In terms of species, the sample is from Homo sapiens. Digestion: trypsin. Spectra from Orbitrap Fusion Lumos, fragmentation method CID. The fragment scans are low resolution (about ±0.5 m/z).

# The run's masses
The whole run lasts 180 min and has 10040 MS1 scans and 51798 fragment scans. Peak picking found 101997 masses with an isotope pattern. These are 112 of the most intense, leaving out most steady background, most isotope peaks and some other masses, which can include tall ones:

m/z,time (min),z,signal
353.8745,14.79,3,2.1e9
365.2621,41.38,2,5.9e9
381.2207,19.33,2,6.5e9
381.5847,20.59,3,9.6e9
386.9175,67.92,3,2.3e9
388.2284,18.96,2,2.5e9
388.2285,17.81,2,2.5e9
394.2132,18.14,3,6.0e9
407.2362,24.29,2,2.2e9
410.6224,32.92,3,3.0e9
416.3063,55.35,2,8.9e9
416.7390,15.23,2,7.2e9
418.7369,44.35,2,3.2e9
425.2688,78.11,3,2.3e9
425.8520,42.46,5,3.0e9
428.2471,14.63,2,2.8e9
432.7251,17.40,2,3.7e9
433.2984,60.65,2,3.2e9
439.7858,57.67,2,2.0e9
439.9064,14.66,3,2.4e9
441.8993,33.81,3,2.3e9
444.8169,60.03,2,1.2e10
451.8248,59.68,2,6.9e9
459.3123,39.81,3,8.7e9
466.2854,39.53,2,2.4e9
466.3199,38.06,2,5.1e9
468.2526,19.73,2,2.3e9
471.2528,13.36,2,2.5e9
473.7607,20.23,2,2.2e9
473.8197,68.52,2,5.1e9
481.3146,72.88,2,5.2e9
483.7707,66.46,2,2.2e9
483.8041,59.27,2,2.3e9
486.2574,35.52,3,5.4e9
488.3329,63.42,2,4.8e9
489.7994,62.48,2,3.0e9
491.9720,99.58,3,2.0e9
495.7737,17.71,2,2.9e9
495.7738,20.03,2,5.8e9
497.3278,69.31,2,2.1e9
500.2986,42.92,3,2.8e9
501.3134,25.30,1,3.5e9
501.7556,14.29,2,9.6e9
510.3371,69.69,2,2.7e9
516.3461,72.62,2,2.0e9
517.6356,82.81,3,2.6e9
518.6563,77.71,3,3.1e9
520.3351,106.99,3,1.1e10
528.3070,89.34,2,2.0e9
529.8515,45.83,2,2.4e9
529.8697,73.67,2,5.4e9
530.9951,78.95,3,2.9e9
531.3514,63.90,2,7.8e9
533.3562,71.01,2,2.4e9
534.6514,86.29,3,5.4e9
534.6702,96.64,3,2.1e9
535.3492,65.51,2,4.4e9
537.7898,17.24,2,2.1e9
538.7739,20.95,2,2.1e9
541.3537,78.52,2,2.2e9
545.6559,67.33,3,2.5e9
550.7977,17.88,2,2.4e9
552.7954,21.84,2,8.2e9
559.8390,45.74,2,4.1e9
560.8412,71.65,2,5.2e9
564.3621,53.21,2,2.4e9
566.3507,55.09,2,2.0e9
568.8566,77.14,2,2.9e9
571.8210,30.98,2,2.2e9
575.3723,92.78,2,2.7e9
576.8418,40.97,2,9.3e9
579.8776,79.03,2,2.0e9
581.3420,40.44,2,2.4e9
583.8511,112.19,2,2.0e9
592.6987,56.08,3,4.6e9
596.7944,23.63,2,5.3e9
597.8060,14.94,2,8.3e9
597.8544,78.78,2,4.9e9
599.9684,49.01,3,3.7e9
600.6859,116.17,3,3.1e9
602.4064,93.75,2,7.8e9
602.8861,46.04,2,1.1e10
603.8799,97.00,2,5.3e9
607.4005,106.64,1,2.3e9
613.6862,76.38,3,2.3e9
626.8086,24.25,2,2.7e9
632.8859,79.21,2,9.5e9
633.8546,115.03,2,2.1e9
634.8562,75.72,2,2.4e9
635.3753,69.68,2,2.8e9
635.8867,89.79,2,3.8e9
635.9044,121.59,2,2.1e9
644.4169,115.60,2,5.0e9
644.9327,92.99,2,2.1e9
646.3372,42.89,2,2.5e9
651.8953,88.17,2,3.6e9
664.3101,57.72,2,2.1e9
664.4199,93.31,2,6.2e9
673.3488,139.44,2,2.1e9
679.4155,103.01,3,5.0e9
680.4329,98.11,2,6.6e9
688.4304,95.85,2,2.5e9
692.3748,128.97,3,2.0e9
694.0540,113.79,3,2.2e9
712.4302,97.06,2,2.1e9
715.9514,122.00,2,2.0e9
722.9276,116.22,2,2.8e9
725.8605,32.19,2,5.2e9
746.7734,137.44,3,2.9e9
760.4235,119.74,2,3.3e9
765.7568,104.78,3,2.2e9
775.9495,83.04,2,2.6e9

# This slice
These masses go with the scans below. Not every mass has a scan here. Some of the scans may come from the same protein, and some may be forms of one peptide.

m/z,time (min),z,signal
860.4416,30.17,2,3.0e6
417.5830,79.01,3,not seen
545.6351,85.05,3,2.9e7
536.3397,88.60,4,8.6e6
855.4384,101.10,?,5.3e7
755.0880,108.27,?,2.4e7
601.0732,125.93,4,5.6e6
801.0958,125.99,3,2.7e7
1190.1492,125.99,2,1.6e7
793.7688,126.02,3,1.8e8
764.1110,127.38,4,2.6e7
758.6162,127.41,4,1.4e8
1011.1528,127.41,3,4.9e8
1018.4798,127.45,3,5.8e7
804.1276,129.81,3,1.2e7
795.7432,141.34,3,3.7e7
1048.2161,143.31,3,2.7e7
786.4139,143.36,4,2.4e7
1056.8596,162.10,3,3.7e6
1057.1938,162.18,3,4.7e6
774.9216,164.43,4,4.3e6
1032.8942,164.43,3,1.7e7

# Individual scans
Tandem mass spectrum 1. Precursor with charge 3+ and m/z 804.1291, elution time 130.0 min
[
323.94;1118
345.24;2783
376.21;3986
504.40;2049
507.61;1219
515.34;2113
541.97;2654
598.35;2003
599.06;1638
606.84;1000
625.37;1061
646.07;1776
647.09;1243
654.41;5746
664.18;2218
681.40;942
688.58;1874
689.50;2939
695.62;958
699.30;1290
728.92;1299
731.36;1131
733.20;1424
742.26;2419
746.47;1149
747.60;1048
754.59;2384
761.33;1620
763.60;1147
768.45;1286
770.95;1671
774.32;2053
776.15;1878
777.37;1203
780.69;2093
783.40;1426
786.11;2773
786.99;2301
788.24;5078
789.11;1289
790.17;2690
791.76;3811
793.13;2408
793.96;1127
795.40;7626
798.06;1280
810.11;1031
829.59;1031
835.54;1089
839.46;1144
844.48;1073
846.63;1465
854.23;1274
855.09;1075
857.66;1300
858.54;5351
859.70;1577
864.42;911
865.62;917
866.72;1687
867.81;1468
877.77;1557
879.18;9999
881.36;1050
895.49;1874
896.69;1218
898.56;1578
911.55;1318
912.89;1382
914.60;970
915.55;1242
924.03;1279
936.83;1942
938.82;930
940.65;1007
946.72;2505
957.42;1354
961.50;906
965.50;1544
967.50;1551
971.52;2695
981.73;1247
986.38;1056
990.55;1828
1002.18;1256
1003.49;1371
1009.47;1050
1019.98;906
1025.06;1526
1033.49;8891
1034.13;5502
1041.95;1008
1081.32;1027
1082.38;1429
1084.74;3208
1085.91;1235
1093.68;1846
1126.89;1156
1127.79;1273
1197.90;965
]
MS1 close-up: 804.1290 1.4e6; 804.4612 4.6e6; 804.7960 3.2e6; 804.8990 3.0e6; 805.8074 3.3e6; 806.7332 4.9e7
Candidates, best first: {"(tmt)-DPPDPYVSLLLLPDK(tmt)NR": "firm"}
Ions assigned:
- 858.54: y5
- 971.52: y6
- 1084.74: y7
- 879.18: y13^2
- 936.83: y14^2
- 1033.49: y16^2
- 345.24: b1
- 654.41: b4
- 376.21: b5^2
- 859.70: y5 M+1
- 1085.91: y7 M+1

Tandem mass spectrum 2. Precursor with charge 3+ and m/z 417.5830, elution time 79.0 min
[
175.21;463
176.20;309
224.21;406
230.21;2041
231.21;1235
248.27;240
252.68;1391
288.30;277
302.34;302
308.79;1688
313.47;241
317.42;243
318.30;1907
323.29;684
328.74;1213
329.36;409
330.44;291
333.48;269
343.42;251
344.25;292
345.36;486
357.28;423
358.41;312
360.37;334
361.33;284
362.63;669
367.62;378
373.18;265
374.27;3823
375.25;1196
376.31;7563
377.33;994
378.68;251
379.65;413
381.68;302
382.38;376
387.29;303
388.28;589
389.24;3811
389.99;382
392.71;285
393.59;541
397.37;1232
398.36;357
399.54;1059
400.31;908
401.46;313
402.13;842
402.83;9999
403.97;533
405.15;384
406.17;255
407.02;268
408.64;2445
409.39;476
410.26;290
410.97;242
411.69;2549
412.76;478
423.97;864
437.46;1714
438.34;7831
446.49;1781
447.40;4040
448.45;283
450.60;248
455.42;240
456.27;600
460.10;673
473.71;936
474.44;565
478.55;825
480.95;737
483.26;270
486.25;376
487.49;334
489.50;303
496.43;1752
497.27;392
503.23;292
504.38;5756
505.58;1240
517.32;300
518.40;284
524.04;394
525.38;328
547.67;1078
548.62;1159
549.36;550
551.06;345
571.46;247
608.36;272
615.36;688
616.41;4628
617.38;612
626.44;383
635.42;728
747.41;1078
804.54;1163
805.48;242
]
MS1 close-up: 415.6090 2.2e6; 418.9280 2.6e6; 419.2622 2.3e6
Candidates, best first: {"(tmt)-IIC(cam)MGAK(tmt)": "firm"}
Ions assigned:
- 376.31: y1
- 447.40: y2
- 504.38: y3
- 252.68: y3^2
- 635.42: y4
- 318.30: y4^2
- 616.41: b3
- 747.41: b4
- 374.27: b4^2
- 804.54: b5
- 402.83: b5^2
- 438.34: b6^2 or b2-18
- 411.69: precursor-18^3
- 377.33: y1 M+1
- 448.45: y2 M+1
- 505.58: y3 M+1
- 617.38: b3 M+1
- 805.48: b5 M+1

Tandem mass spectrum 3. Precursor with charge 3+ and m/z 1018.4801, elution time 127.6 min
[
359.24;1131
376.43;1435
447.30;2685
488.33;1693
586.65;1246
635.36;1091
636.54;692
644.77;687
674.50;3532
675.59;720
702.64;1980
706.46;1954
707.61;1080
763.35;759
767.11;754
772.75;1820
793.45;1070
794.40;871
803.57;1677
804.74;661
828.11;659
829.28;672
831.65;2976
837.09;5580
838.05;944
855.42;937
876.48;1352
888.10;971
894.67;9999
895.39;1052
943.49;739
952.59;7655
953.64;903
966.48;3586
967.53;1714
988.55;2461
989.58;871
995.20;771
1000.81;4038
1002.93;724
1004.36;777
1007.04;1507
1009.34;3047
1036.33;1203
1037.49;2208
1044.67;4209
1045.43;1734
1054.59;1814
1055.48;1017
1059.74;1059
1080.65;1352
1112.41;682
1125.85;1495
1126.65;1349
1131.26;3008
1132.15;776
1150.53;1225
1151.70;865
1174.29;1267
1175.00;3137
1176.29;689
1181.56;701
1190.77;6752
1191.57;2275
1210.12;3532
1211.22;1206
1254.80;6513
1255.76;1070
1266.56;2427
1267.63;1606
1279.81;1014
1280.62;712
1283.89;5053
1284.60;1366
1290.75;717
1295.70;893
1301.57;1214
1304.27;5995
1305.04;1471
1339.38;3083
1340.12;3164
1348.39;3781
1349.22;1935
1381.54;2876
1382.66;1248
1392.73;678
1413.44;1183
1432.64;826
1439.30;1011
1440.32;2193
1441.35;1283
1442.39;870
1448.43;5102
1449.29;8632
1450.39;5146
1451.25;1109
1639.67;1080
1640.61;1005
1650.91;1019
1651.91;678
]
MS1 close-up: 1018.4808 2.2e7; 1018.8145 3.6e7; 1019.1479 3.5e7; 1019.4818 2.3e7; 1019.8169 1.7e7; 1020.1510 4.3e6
Candidates, best first: {"(tmt)-EEFASTC(cam)PDDEEIELAYEQVAK(tmt) with a sodium ion in place of a proton (+21.982 Da); the site is not settled": "good"}
Ions assigned:
- 376.43: y1
- 447.30: y2
- 674.50: y4
- 803.57: y5
- 966.48: y6
- 1037.49: y7
- 1150.53: y8
- 1279.81: y9
- 1392.73: y10
- 772.75: y11^2
- 837.09: y12^2
- 894.67: y13^2
- 1000.81: y15^2
- 1080.65: y16^2
- 1131.26: y17^2
- 1175.00: y18^2
- 1210.12: y19^2
- 1283.89: y20^2
- 1348.39: y21^2
- 359.24: b1
- 488.33: b2
- 635.36: b3
- 706.46: b4
- 793.45: b5
- 1054.59: b7
- 1266.56: b9
- 1381.54: b10
- 831.65: b12^2
- 888.10: b13^2
- 1009.34: b15^2
- 1044.67: b16^2
- 1125.85: b17^2
- 1190.77: b18^2
- 1254.80: b19^2
- 1304.27: b20^2
- 763.35: y11-18^2
- 828.11: y12-18^2
- 876.48: b6-18
- 1181.56: b18-18^2
- 1339.38: b21^2 or y21-18^2
- 675.59: y4 M+1
- 707.61: b4 M+1
- 804.74: y5 M+1
- 967.53: y6 M+1
- 1055.48: b7 M+1
- 1151.70: y8 M+1
- 1267.63: b9 M+1
- 1280.62: y9 M+1
- 1382.66: b10 M+1

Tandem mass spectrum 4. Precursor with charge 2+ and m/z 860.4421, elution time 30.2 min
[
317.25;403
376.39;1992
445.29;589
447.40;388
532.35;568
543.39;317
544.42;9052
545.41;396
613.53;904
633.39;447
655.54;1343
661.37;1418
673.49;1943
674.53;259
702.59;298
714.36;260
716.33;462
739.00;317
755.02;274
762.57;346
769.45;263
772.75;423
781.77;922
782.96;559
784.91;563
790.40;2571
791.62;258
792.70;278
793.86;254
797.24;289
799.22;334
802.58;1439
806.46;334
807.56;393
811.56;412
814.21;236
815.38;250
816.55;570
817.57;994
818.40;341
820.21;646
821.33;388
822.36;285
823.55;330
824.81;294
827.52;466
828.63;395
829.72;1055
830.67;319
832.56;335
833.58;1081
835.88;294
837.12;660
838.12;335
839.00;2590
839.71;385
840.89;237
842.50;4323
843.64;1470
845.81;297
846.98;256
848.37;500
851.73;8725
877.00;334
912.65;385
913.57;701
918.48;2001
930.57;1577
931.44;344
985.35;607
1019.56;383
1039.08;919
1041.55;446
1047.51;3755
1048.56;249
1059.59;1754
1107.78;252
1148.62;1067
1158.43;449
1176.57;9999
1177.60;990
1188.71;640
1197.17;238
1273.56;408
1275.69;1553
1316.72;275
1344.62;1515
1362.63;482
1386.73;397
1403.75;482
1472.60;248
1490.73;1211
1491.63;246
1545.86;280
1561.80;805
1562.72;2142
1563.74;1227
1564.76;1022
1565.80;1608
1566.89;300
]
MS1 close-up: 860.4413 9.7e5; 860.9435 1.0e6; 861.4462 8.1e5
Candidates, best first: {"(tmt)-SQSEEQEEPAK(tmt)": "firm"}
Ions assigned:
- 376.39: y1
- 447.40: y2
- 544.42: y3
- 673.49: y4
- 802.58: y5
- 930.57: y6
- 1059.59: y7
- 1188.71: y8
- 1275.69: y9
- 1403.75: y10
- 317.25: b1
- 445.29: b2
- 532.35: b3
- 661.37: b4
- 790.40: b5
- 918.48: b6
- 1047.51: b7
- 1176.57: b8
- 1273.56: b9
- 1344.62: b10
- 655.54: y4-18
- 913.57: y6-17
- 1041.55: y7-18
- 1386.73: y10-17
- 633.39: a4
- 1019.56: a7
- 1148.62: a8
- 851.73: precursor-18^2
- 545.41: y3 M+1
- 674.53: y4 M+1
- 931.44: y6 M+1
- 1048.56: b7 M+1
- 1177.60: b8 M+1

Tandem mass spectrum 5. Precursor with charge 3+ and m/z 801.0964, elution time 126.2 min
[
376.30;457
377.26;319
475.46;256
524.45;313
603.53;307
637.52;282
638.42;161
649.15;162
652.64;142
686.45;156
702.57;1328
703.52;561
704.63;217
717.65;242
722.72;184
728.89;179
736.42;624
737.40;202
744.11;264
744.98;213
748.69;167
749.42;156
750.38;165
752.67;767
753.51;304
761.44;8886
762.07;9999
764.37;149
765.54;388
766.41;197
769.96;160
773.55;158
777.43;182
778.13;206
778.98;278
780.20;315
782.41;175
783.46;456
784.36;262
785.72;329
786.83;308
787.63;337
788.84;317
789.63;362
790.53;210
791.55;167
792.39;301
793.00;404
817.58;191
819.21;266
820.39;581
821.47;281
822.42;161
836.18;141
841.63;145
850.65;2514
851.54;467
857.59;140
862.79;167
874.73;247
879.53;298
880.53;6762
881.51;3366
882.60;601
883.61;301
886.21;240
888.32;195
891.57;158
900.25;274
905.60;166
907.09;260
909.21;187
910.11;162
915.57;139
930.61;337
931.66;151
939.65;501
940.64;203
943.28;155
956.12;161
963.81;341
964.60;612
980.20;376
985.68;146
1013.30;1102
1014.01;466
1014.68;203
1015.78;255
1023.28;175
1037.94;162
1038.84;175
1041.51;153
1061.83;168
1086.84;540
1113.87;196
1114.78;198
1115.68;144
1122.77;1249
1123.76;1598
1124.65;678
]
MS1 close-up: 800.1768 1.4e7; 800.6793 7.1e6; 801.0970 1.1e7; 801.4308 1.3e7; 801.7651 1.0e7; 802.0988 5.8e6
Candidates, best first: {"(tmt)-FFLQDPQSQELDVQVK(tmt) with a sodium ion in place of a proton (+21.982 Da) (unlocalised)": "good"}
Ions assigned:
- 376.30: y1
- 475.46: y2
- 603.53: y3
- 702.57: y4
- 761.44: y11^2
- 939.65: y14^2
- 1013.30: y15^2
- 524.45: b2
- 637.52: b3
- 765.54: b4
- 880.53: b5
- 850.65: b12^2
- 703.52: y4 M+1
- 766.41: b4 M+1
- 881.51: b5 M+1

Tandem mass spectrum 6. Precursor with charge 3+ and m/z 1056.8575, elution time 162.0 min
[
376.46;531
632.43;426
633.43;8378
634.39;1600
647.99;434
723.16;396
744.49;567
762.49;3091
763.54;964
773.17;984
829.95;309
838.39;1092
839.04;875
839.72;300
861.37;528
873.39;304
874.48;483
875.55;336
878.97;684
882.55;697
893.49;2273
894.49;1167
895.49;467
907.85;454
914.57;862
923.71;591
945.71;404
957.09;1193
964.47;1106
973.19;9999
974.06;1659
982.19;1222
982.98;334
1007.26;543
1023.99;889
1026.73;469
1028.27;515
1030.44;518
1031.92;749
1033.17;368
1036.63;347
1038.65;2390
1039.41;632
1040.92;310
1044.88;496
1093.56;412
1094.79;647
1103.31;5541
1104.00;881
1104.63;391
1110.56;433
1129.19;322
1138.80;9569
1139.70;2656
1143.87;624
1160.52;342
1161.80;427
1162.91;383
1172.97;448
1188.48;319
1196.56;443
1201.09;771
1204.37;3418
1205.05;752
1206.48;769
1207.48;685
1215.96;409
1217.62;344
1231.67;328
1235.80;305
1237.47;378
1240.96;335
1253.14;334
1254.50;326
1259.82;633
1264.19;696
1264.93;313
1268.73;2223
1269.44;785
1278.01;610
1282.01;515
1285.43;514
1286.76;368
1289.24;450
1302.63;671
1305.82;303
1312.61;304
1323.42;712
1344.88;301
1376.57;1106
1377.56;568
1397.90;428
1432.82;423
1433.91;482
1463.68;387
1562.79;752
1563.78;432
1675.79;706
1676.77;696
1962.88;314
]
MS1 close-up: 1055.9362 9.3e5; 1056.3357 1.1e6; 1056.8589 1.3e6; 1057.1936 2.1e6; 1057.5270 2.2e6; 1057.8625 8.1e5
Candidates, best first: {"(tmt)-INEC(cam)DEIC(cam)LSVLSTVLEAMEPC(cam)K(tmt)": "firm"}
Ions assigned:
- 376.46: y1
- 633.43: y3
- 762.49: y4
- 893.49: y5
- 964.47: y6
- 1093.56: y7
- 1305.82: y9
- 861.37: b5
- 1376.57: b9
- 1463.68: b10
- 1562.79: b11
- 1675.79: b12
- 838.39: b12^2
- 1962.88: b15
- 982.19: b15^2
- 1038.65: b16^2
- 1103.31: b17^2
- 1138.80: b18^2
- 1204.37: b19^2
- 1268.73: b20^2
- 744.49: y4-18
- 773.17: b11-18^2
- 973.19: b15-18^2
- 634.39: y3 M+1
- 763.54: y4 M+1
- 894.49: y5 M+1
- 1377.56: b9 M+1
- 1563.78: b11 M+1
- 1676.77: b12 M+1

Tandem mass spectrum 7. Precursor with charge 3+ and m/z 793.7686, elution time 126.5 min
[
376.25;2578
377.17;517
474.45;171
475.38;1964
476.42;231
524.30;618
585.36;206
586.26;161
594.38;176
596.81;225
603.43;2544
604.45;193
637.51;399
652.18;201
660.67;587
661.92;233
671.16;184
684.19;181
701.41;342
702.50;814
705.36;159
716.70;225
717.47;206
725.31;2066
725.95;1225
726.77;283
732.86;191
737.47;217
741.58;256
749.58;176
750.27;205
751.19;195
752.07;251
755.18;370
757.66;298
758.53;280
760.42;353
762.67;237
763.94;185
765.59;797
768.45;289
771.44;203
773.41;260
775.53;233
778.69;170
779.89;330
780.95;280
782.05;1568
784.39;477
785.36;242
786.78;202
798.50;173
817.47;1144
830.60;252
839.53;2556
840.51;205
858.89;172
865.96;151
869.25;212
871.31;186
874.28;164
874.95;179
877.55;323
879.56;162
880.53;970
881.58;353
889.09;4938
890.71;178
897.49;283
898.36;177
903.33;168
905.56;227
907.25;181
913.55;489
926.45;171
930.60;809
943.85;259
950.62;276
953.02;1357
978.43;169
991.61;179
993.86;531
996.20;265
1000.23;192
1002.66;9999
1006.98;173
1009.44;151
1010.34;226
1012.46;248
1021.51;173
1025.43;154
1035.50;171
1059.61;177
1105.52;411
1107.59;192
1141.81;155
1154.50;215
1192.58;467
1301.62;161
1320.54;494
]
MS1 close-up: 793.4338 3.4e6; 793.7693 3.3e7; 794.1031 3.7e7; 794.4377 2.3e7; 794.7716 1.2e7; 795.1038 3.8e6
Compared with scan 5, the neutral mass is about 21.98 Da lighter. Recurring here: that scan's b2, b3, b4, b5, y1, y2, y3 and y4. Shifted by that mass, divided by the ion's charge: scan 5's b12^2 to 839.53.
Candidates, best first: {"(tmt)-FFLQDPQSQELDVQVK(tmt)": "firm"}
Ions assigned:
- 376.25: y1
- 475.38: y2
- 603.43: y3
- 702.50: y4
- 817.47: y5
- 930.60: y6
- 524.30: b2
- 637.51: b3
- 765.59: b4
- 880.53: b5
- 1105.52: b7
- 1192.58: b8
- 596.81: b8^2
- 725.31: b10^2
- 782.05: b11^2
- 839.53: b12^2
- 889.09: b13^2
- 953.02: b14^2
- 1002.66: b15^2
- 913.55: y6-17
- 737.47: a4
- 476.42: y2 M+1
- 604.45: y3 M+1
- 881.58: b5 M+1

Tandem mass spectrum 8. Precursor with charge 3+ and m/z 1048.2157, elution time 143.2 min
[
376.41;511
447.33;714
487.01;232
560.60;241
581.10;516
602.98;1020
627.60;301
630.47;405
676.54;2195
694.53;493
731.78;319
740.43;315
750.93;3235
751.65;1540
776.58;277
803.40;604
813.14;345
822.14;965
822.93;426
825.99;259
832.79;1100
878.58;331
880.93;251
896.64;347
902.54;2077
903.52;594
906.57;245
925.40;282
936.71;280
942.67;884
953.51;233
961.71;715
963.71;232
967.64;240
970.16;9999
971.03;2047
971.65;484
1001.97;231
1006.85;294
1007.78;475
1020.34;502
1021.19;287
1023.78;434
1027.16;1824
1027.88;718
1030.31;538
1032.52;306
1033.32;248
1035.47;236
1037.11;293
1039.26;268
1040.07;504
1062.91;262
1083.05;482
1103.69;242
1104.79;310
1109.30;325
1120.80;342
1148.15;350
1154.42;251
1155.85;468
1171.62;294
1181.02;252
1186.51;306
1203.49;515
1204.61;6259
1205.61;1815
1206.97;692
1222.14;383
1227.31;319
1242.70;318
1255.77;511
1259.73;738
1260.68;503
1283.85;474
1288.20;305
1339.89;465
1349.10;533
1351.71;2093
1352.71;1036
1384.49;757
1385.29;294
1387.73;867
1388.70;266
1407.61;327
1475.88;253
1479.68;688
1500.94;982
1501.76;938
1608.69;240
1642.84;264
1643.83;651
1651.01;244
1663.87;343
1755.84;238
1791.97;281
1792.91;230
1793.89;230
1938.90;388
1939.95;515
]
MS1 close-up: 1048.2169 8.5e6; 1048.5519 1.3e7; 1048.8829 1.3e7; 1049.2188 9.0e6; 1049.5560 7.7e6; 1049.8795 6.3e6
Candidates, best first: {"(tmt)-LMSELVSNGVQIYQFPTDDDTIAK(tmt)": "firm"}
Ions assigned:
- 376.41: y1
- 447.33: y2
- 776.58: y5
- 1204.61: y9
- 602.98: y9^2
- 1351.71: y10
- 676.54: y10^2
- 1479.68: y11
- 740.43: y11^2
- 1642.84: y12
- 822.14: y12^2
- 1755.84: y13
- 878.58: y13^2
- 942.67: y14^2
- 1227.31: y20^2
- 803.40: b5
- 902.54: b6
- 1103.69: b8
- 1259.73: b10
- 1387.73: b11
- 1500.94: b12
- 750.93: b12^2
- 1663.87: b13
- 832.79: b13^2
- 1791.97: b14
- 896.64: b14^2
- 970.16: b15^2
- 971.65: b7-18
- 1242.70: b10-17
- 903.52: b6 M+1
- 1205.61: y9 M+1
- 1260.68: b10 M+1
- 1352.71: y10 M+1
- 1388.70: b11 M+1
- 1501.76: b12 M+1
- 1792.91: b14 M+1

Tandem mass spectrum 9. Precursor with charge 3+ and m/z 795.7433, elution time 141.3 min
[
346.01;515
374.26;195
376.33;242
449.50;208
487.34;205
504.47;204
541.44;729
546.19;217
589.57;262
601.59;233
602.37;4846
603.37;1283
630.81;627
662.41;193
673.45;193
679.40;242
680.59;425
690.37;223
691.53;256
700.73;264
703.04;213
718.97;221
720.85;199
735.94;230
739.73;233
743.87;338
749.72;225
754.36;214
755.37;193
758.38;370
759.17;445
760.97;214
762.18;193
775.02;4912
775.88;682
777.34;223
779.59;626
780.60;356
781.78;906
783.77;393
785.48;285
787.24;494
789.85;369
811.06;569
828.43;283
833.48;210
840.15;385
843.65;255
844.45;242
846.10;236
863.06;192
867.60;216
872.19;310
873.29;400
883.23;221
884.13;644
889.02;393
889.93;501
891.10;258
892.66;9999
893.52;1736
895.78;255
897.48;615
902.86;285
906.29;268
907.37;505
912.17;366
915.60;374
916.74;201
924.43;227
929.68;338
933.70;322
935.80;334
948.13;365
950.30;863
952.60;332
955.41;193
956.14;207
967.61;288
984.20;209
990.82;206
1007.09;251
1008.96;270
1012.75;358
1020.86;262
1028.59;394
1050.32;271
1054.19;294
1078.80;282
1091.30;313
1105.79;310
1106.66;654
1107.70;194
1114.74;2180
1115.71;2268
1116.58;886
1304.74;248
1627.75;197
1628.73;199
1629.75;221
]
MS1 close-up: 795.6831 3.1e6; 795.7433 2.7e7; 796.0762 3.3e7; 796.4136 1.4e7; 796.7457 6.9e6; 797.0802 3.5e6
Candidates, best first: {"(tmt)-GSLDPESIFEMMETGK(tmt)R": "firm"}
Ions assigned:
- 690.37: y4
- 679.40: y9^2
- 735.94: y10^2
- 779.59: y11^2
- 892.66: y13^2
- 374.26: b2
- 487.34: b3
- 602.37: b4
- 828.43: b6
- 915.60: b7
- 1028.59: b8
- 1304.74: b10
- 897.48: b7-18
- 775.02: b12-18^2
- 950.30: y14^2 or y6
- 603.37: b4 M+1
- 916.74: b7 M+1

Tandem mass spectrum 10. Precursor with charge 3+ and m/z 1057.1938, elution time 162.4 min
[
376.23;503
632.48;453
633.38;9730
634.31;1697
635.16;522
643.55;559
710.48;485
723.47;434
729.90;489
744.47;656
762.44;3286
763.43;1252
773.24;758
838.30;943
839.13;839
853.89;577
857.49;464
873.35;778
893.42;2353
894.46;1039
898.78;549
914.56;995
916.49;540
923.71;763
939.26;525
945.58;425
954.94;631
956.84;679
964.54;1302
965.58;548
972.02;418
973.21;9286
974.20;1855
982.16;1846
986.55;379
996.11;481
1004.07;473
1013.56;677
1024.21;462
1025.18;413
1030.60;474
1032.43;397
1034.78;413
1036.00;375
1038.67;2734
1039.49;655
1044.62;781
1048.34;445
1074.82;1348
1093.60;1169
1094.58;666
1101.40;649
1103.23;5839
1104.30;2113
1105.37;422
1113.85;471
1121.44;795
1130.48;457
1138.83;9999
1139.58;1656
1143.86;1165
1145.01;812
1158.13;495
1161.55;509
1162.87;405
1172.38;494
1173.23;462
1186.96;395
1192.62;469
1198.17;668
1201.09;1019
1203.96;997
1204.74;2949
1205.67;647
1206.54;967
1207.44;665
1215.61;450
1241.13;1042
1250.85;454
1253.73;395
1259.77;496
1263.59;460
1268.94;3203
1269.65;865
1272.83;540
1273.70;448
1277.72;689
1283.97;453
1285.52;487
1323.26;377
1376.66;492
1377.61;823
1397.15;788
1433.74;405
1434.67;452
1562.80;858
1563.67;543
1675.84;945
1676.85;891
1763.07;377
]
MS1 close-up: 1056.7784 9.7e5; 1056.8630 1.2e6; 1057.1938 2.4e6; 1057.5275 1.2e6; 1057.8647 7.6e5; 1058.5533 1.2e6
Candidates, best first: {"(tmt)-INEC(cam)DEIC(cam)LSVLSTVLEAMEPC(cam)K(tmt) selected as M+1": "firm"}
Ions assigned:
- 376.23: y1
- 633.38: y3
- 762.44: y4
- 893.42: y5
- 964.54: y6
- 1093.60: y7
- 1206.54: y8
- 1263.59: b8
- 1376.66: b9
- 1562.80: b11
- 1675.84: b12
- 838.30: b12^2
- 982.16: b15^2
- 1038.67: b16^2
- 1103.23: b17^2
- 1138.83: b18^2
- 1268.94: b20^2
- 1397.15: b22^2
- 744.47: y4-18
- 973.21: b15-18^2
- 1203.96: b19^2 or y19-17^2
- 634.31: y3 M+1
- 763.43: y4 M+1
- 894.46: y5 M+1
- 965.58: y6 M+1
- 1094.58: y7 M+1
- 1207.44: y8 M+1
- 1563.67: b11 M+1
- 1676.85: b12 M+1

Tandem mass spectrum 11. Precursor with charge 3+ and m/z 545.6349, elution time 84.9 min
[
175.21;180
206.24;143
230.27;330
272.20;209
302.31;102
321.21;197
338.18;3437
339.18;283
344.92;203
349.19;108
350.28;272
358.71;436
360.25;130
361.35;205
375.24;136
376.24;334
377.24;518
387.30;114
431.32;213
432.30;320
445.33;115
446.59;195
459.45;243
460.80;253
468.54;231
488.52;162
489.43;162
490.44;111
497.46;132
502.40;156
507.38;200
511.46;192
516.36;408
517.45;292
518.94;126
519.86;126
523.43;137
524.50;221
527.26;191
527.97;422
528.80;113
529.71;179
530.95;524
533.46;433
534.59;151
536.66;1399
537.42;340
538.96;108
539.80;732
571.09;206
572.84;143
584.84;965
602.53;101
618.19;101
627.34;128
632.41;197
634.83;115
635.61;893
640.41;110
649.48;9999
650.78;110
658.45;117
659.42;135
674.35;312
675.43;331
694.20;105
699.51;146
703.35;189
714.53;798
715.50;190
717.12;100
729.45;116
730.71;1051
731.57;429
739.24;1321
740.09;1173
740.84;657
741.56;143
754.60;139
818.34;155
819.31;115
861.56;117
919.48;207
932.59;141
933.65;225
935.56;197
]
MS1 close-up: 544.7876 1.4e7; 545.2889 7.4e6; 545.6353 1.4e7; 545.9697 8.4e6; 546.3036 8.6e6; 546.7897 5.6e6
Candidates, best first: {"(tmt)-K(tmt)EGFTFEYR": "firm"}
Ions assigned:
- 338.18: y2
- 919.48: y7
- 584.84: b6^2
- 649.48: b7^2
- 730.71: b8^2

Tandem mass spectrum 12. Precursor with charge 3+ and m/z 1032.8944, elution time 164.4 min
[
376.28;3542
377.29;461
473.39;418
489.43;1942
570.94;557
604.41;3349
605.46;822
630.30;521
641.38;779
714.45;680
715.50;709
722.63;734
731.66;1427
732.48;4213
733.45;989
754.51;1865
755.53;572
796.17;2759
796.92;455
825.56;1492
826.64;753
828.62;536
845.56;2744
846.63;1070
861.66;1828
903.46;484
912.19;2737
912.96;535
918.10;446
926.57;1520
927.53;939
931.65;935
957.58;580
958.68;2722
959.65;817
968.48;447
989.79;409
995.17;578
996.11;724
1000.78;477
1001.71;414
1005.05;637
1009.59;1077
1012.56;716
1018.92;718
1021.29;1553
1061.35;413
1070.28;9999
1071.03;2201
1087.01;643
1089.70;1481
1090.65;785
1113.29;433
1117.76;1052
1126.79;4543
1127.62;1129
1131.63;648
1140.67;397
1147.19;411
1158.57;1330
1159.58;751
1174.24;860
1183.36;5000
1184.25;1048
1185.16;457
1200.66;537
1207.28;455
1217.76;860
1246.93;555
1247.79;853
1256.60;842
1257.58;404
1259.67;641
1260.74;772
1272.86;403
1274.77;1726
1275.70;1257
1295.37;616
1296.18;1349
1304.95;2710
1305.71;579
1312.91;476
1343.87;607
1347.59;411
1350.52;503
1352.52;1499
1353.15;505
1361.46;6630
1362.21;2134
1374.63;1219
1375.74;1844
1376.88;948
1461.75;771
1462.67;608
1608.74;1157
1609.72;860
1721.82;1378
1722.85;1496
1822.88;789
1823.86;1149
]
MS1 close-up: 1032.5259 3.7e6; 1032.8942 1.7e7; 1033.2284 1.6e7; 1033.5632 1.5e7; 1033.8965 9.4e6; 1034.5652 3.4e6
Candidates, best first: {"(tmt)-GPTGVIATTMTDSFLTGQMLLQDLK(tmt)": "firm"}
Ions assigned:
- 376.28: y1
- 489.43: y2
- 604.41: y3
- 732.48: y4
- 845.56: y5
- 958.68: y6
- 1089.70: y7
- 1217.76: y8
- 1274.77: y9
- 1375.74: y10
- 641.38: b5
- 754.51: b6
- 825.56: b7
- 926.57: b8
- 1158.57: b10
- 1259.67: b11
- 1374.63: b12
- 1461.75: b13
- 731.66: b13^2
- 1608.74: b14
- 1721.82: b15
- 861.66: b15^2
- 1822.88: b16
- 912.19: b16^2
- 1070.28: b19^2
- 1126.79: b20^2
- 1183.36: b21^2
- 1304.95: b23^2
- 1361.46: b24^2
- 714.45: y4-18
- 715.50: y4-17
- 828.62: y5-17
- 1009.59: b9-18
- 1140.67: b10-18
- 796.17: b14-18^2
- 931.65: b17-18^2
- 1117.76: b20-18^2
- 1174.24: b21-18^2
- 1352.52: b24-18^2
- 377.29: y1 M+1
- 605.46: y3 M+1
- 733.45: y4 M+1
- 755.53: b6 M+1
- 826.64: b7 M+1
- 846.63: y5 M+1
- 927.53: b8 M+1
- 959.65: y6 M+1
- 1090.65: y7 M+1
- 1159.58: b10 M+1
- 1275.70: y9 M+1
- 1376.88: y10 M+1
- 1462.67: b13 M+1
- 1609.72: b14 M+1
- 1722.85: b15 M+1

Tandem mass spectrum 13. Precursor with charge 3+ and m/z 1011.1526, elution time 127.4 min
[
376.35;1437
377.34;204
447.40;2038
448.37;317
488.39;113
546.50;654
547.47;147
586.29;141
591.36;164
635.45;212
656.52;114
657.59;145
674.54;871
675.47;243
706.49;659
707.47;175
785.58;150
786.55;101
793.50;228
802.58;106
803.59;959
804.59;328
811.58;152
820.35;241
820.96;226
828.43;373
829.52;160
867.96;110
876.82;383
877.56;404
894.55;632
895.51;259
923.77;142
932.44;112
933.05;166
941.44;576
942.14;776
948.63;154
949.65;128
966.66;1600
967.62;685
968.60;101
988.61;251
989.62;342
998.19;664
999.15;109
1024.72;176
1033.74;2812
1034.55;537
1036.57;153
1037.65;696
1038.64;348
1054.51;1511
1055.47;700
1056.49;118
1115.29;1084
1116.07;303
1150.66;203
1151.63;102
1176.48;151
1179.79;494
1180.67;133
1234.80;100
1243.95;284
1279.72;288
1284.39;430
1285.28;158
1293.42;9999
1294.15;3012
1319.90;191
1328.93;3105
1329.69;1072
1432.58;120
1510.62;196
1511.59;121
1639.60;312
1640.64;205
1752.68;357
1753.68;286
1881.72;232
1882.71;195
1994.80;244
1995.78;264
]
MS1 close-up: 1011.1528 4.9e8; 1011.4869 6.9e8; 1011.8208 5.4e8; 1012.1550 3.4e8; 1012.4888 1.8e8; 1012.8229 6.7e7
Relative to scan 3, this peptide measures about 21.98 Da lighter. Shared peaks include that scan's y1, y2, y4, y5, y6, y7, y8 and y9. Shifted by that mass, divided by the ion's charge: that scan's b12^2 to 820.35, b15^2 to 998.19, b16^2 to 1033.74, b17^2 to 1115.29, b18^2 to 1179.79.
Candidates, best first: {"(tmt)-EEFASTC(cam)PDDEEIELAYEQVAK(tmt)": "firm"}
Ions assigned:
- 376.35: y1
- 447.40: y2
- 546.50: y3
- 674.54: y4
- 803.59: y5
- 966.66: y6
- 1037.65: y7
- 1150.66: y8
- 1279.72: y9
- 488.39: b2
- 635.45: b3
- 706.49: b4
- 793.50: b5
- 894.55: b6
- 1054.51: b7
- 820.35: b12^2
- 998.19: b15^2
- 1033.74: b16^2
- 1115.29: b17^2
- 1179.79: b18^2
- 1293.42: b20^2
- 1328.93: b21^2
- 1284.39: b20-18^2
- 377.34: y1 M+1
- 448.37: y2 M+1
- 547.47: y3 M+1
- 675.47: y4 M+1
- 707.47: b4 M+1
- 804.59: y5 M+1
- 895.51: b6 M+1
- 967.62: y6 M+1
- 1038.64: y7 M+1
- 1055.47: b7 M+1

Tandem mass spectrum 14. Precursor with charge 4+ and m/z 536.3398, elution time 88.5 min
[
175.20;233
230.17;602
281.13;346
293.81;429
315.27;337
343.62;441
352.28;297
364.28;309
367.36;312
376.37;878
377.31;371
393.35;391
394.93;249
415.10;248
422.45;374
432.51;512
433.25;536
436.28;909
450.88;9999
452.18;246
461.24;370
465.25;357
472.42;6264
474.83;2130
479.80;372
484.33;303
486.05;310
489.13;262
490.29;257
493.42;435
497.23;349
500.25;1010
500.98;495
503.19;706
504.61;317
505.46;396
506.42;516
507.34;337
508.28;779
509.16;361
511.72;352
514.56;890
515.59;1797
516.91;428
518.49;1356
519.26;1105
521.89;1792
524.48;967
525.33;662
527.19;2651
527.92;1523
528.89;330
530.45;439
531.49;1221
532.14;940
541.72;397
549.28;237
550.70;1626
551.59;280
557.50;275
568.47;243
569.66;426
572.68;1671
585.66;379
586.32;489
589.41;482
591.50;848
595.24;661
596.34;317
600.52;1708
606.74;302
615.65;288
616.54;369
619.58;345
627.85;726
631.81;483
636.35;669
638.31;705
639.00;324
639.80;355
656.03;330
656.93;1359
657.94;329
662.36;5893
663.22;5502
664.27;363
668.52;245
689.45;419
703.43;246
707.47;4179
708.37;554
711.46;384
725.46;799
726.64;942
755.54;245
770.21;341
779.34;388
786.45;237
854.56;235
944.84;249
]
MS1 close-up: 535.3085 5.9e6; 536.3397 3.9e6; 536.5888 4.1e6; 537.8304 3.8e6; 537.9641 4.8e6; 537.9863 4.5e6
Candidates, best first: {"(tmt)-RAEWVQTVPLK(tmt)K(tmt)": "firm"}
Ions assigned:
- 376.37: y1
- 472.42: y4^2
- 521.89: y5^2
- 572.68: y6^2
- 586.32: b3
- 436.28: b5^2
- 500.25: b6^2
- 550.70: b7^2
- 600.52: b8^2
- 591.50: b8-18^2
- 532.14: precursor-18^4

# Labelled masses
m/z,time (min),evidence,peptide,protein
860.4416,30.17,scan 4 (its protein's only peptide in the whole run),(tmt)-SQSEEQEEPAK(tmt),PNPLA8 (rests on one peptide)
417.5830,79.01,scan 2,(tmt)-IIC(cam)MGAK(tmt),GGCT
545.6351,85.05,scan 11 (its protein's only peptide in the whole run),(tmt)-K(tmt)EGFTFEYR,CNOT3 (rests on one peptide)
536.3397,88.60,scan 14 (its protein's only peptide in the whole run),(tmt)-RAEWVQTVPLK(tmt)K(tmt),CDC42BPG (rests on one peptide)
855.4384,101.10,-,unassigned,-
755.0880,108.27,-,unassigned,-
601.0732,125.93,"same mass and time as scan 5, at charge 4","(tmt)-FFLQDPQSQELDVQVK(tmt) plus a sodium ion in place of a proton (+21.982 Da), site not determined",ESYT1
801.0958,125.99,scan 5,(tmt)-FFLQDPQSQELDVQVK(tmt) + a sodium ion in place of a proton (+21.982 Da) (site open),ESYT1
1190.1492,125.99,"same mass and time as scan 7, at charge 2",(tmt)-FFLQDPQSQELDVQVK(tmt),ESYT1
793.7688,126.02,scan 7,(tmt)-FFLQDPQSQELDVQVK(tmt),ESYT1
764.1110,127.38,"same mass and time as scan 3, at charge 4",(tmt)-EEFASTC(cam)PDDEEIELAYEQVAK(tmt) with a sodium ion in place of a proton (+21.982 Da); the site is not settled,CLIC1
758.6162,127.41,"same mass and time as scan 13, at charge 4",(tmt)-EEFASTC(cam)PDDEEIELAYEQVAK(tmt),CLIC1
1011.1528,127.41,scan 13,(tmt)-EEFASTC(cam)PDDEEIELAYEQVAK(tmt),CLIC1
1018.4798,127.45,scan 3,"(tmt)-EEFASTC(cam)PDDEEIELAYEQVAK(tmt), carrying a sodium ion in place of a proton (+21.982 Da) at an undetermined site",CLIC1
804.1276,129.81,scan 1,(tmt)-DPPDPYVSLLLLPDK(tmt)NR,ESYT1
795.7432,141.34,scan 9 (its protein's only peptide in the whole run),(tmt)-GSLDPESIFEMMETGK(tmt)R,EXOSC7 (rests on one peptide)
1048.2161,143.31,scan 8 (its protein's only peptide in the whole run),(tmt)-LMSELVSNGVQIYQFPTDDDTIAK(tmt),SEPTIN10 (rests on one peptide)
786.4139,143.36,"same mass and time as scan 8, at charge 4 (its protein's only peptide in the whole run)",(tmt)-LMSELVSNGVQIYQFPTDDDTIAK(tmt),SEPTIN10 (rests on one peptide)
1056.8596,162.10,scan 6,(tmt)-INEC(cam)DEIC(cam)LSVLSTVLEAMEPC(cam)K(tmt),FASTKD2
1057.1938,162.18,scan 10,(tmt)-INEC(cam)DEIC(cam)LSVLSTVLEAMEPC(cam)K(tmt) selected as M+1,FASTKD2
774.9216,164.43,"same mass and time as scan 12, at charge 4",(tmt)-GPTGVIATTMTDSFLTGQMLLQDLK(tmt),FDXR
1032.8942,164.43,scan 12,(tmt)-GPTGVIATTMTDSFLTGQMLLQDLK(tmt),FDXR

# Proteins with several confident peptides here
- Scans 1, 5 and 7: 2 peptides of Extended synaptotagmin-1 (ESYT1, Q9BSJ8). These scans cover residues 531-546 and 1004-1020 of its 1104 residues.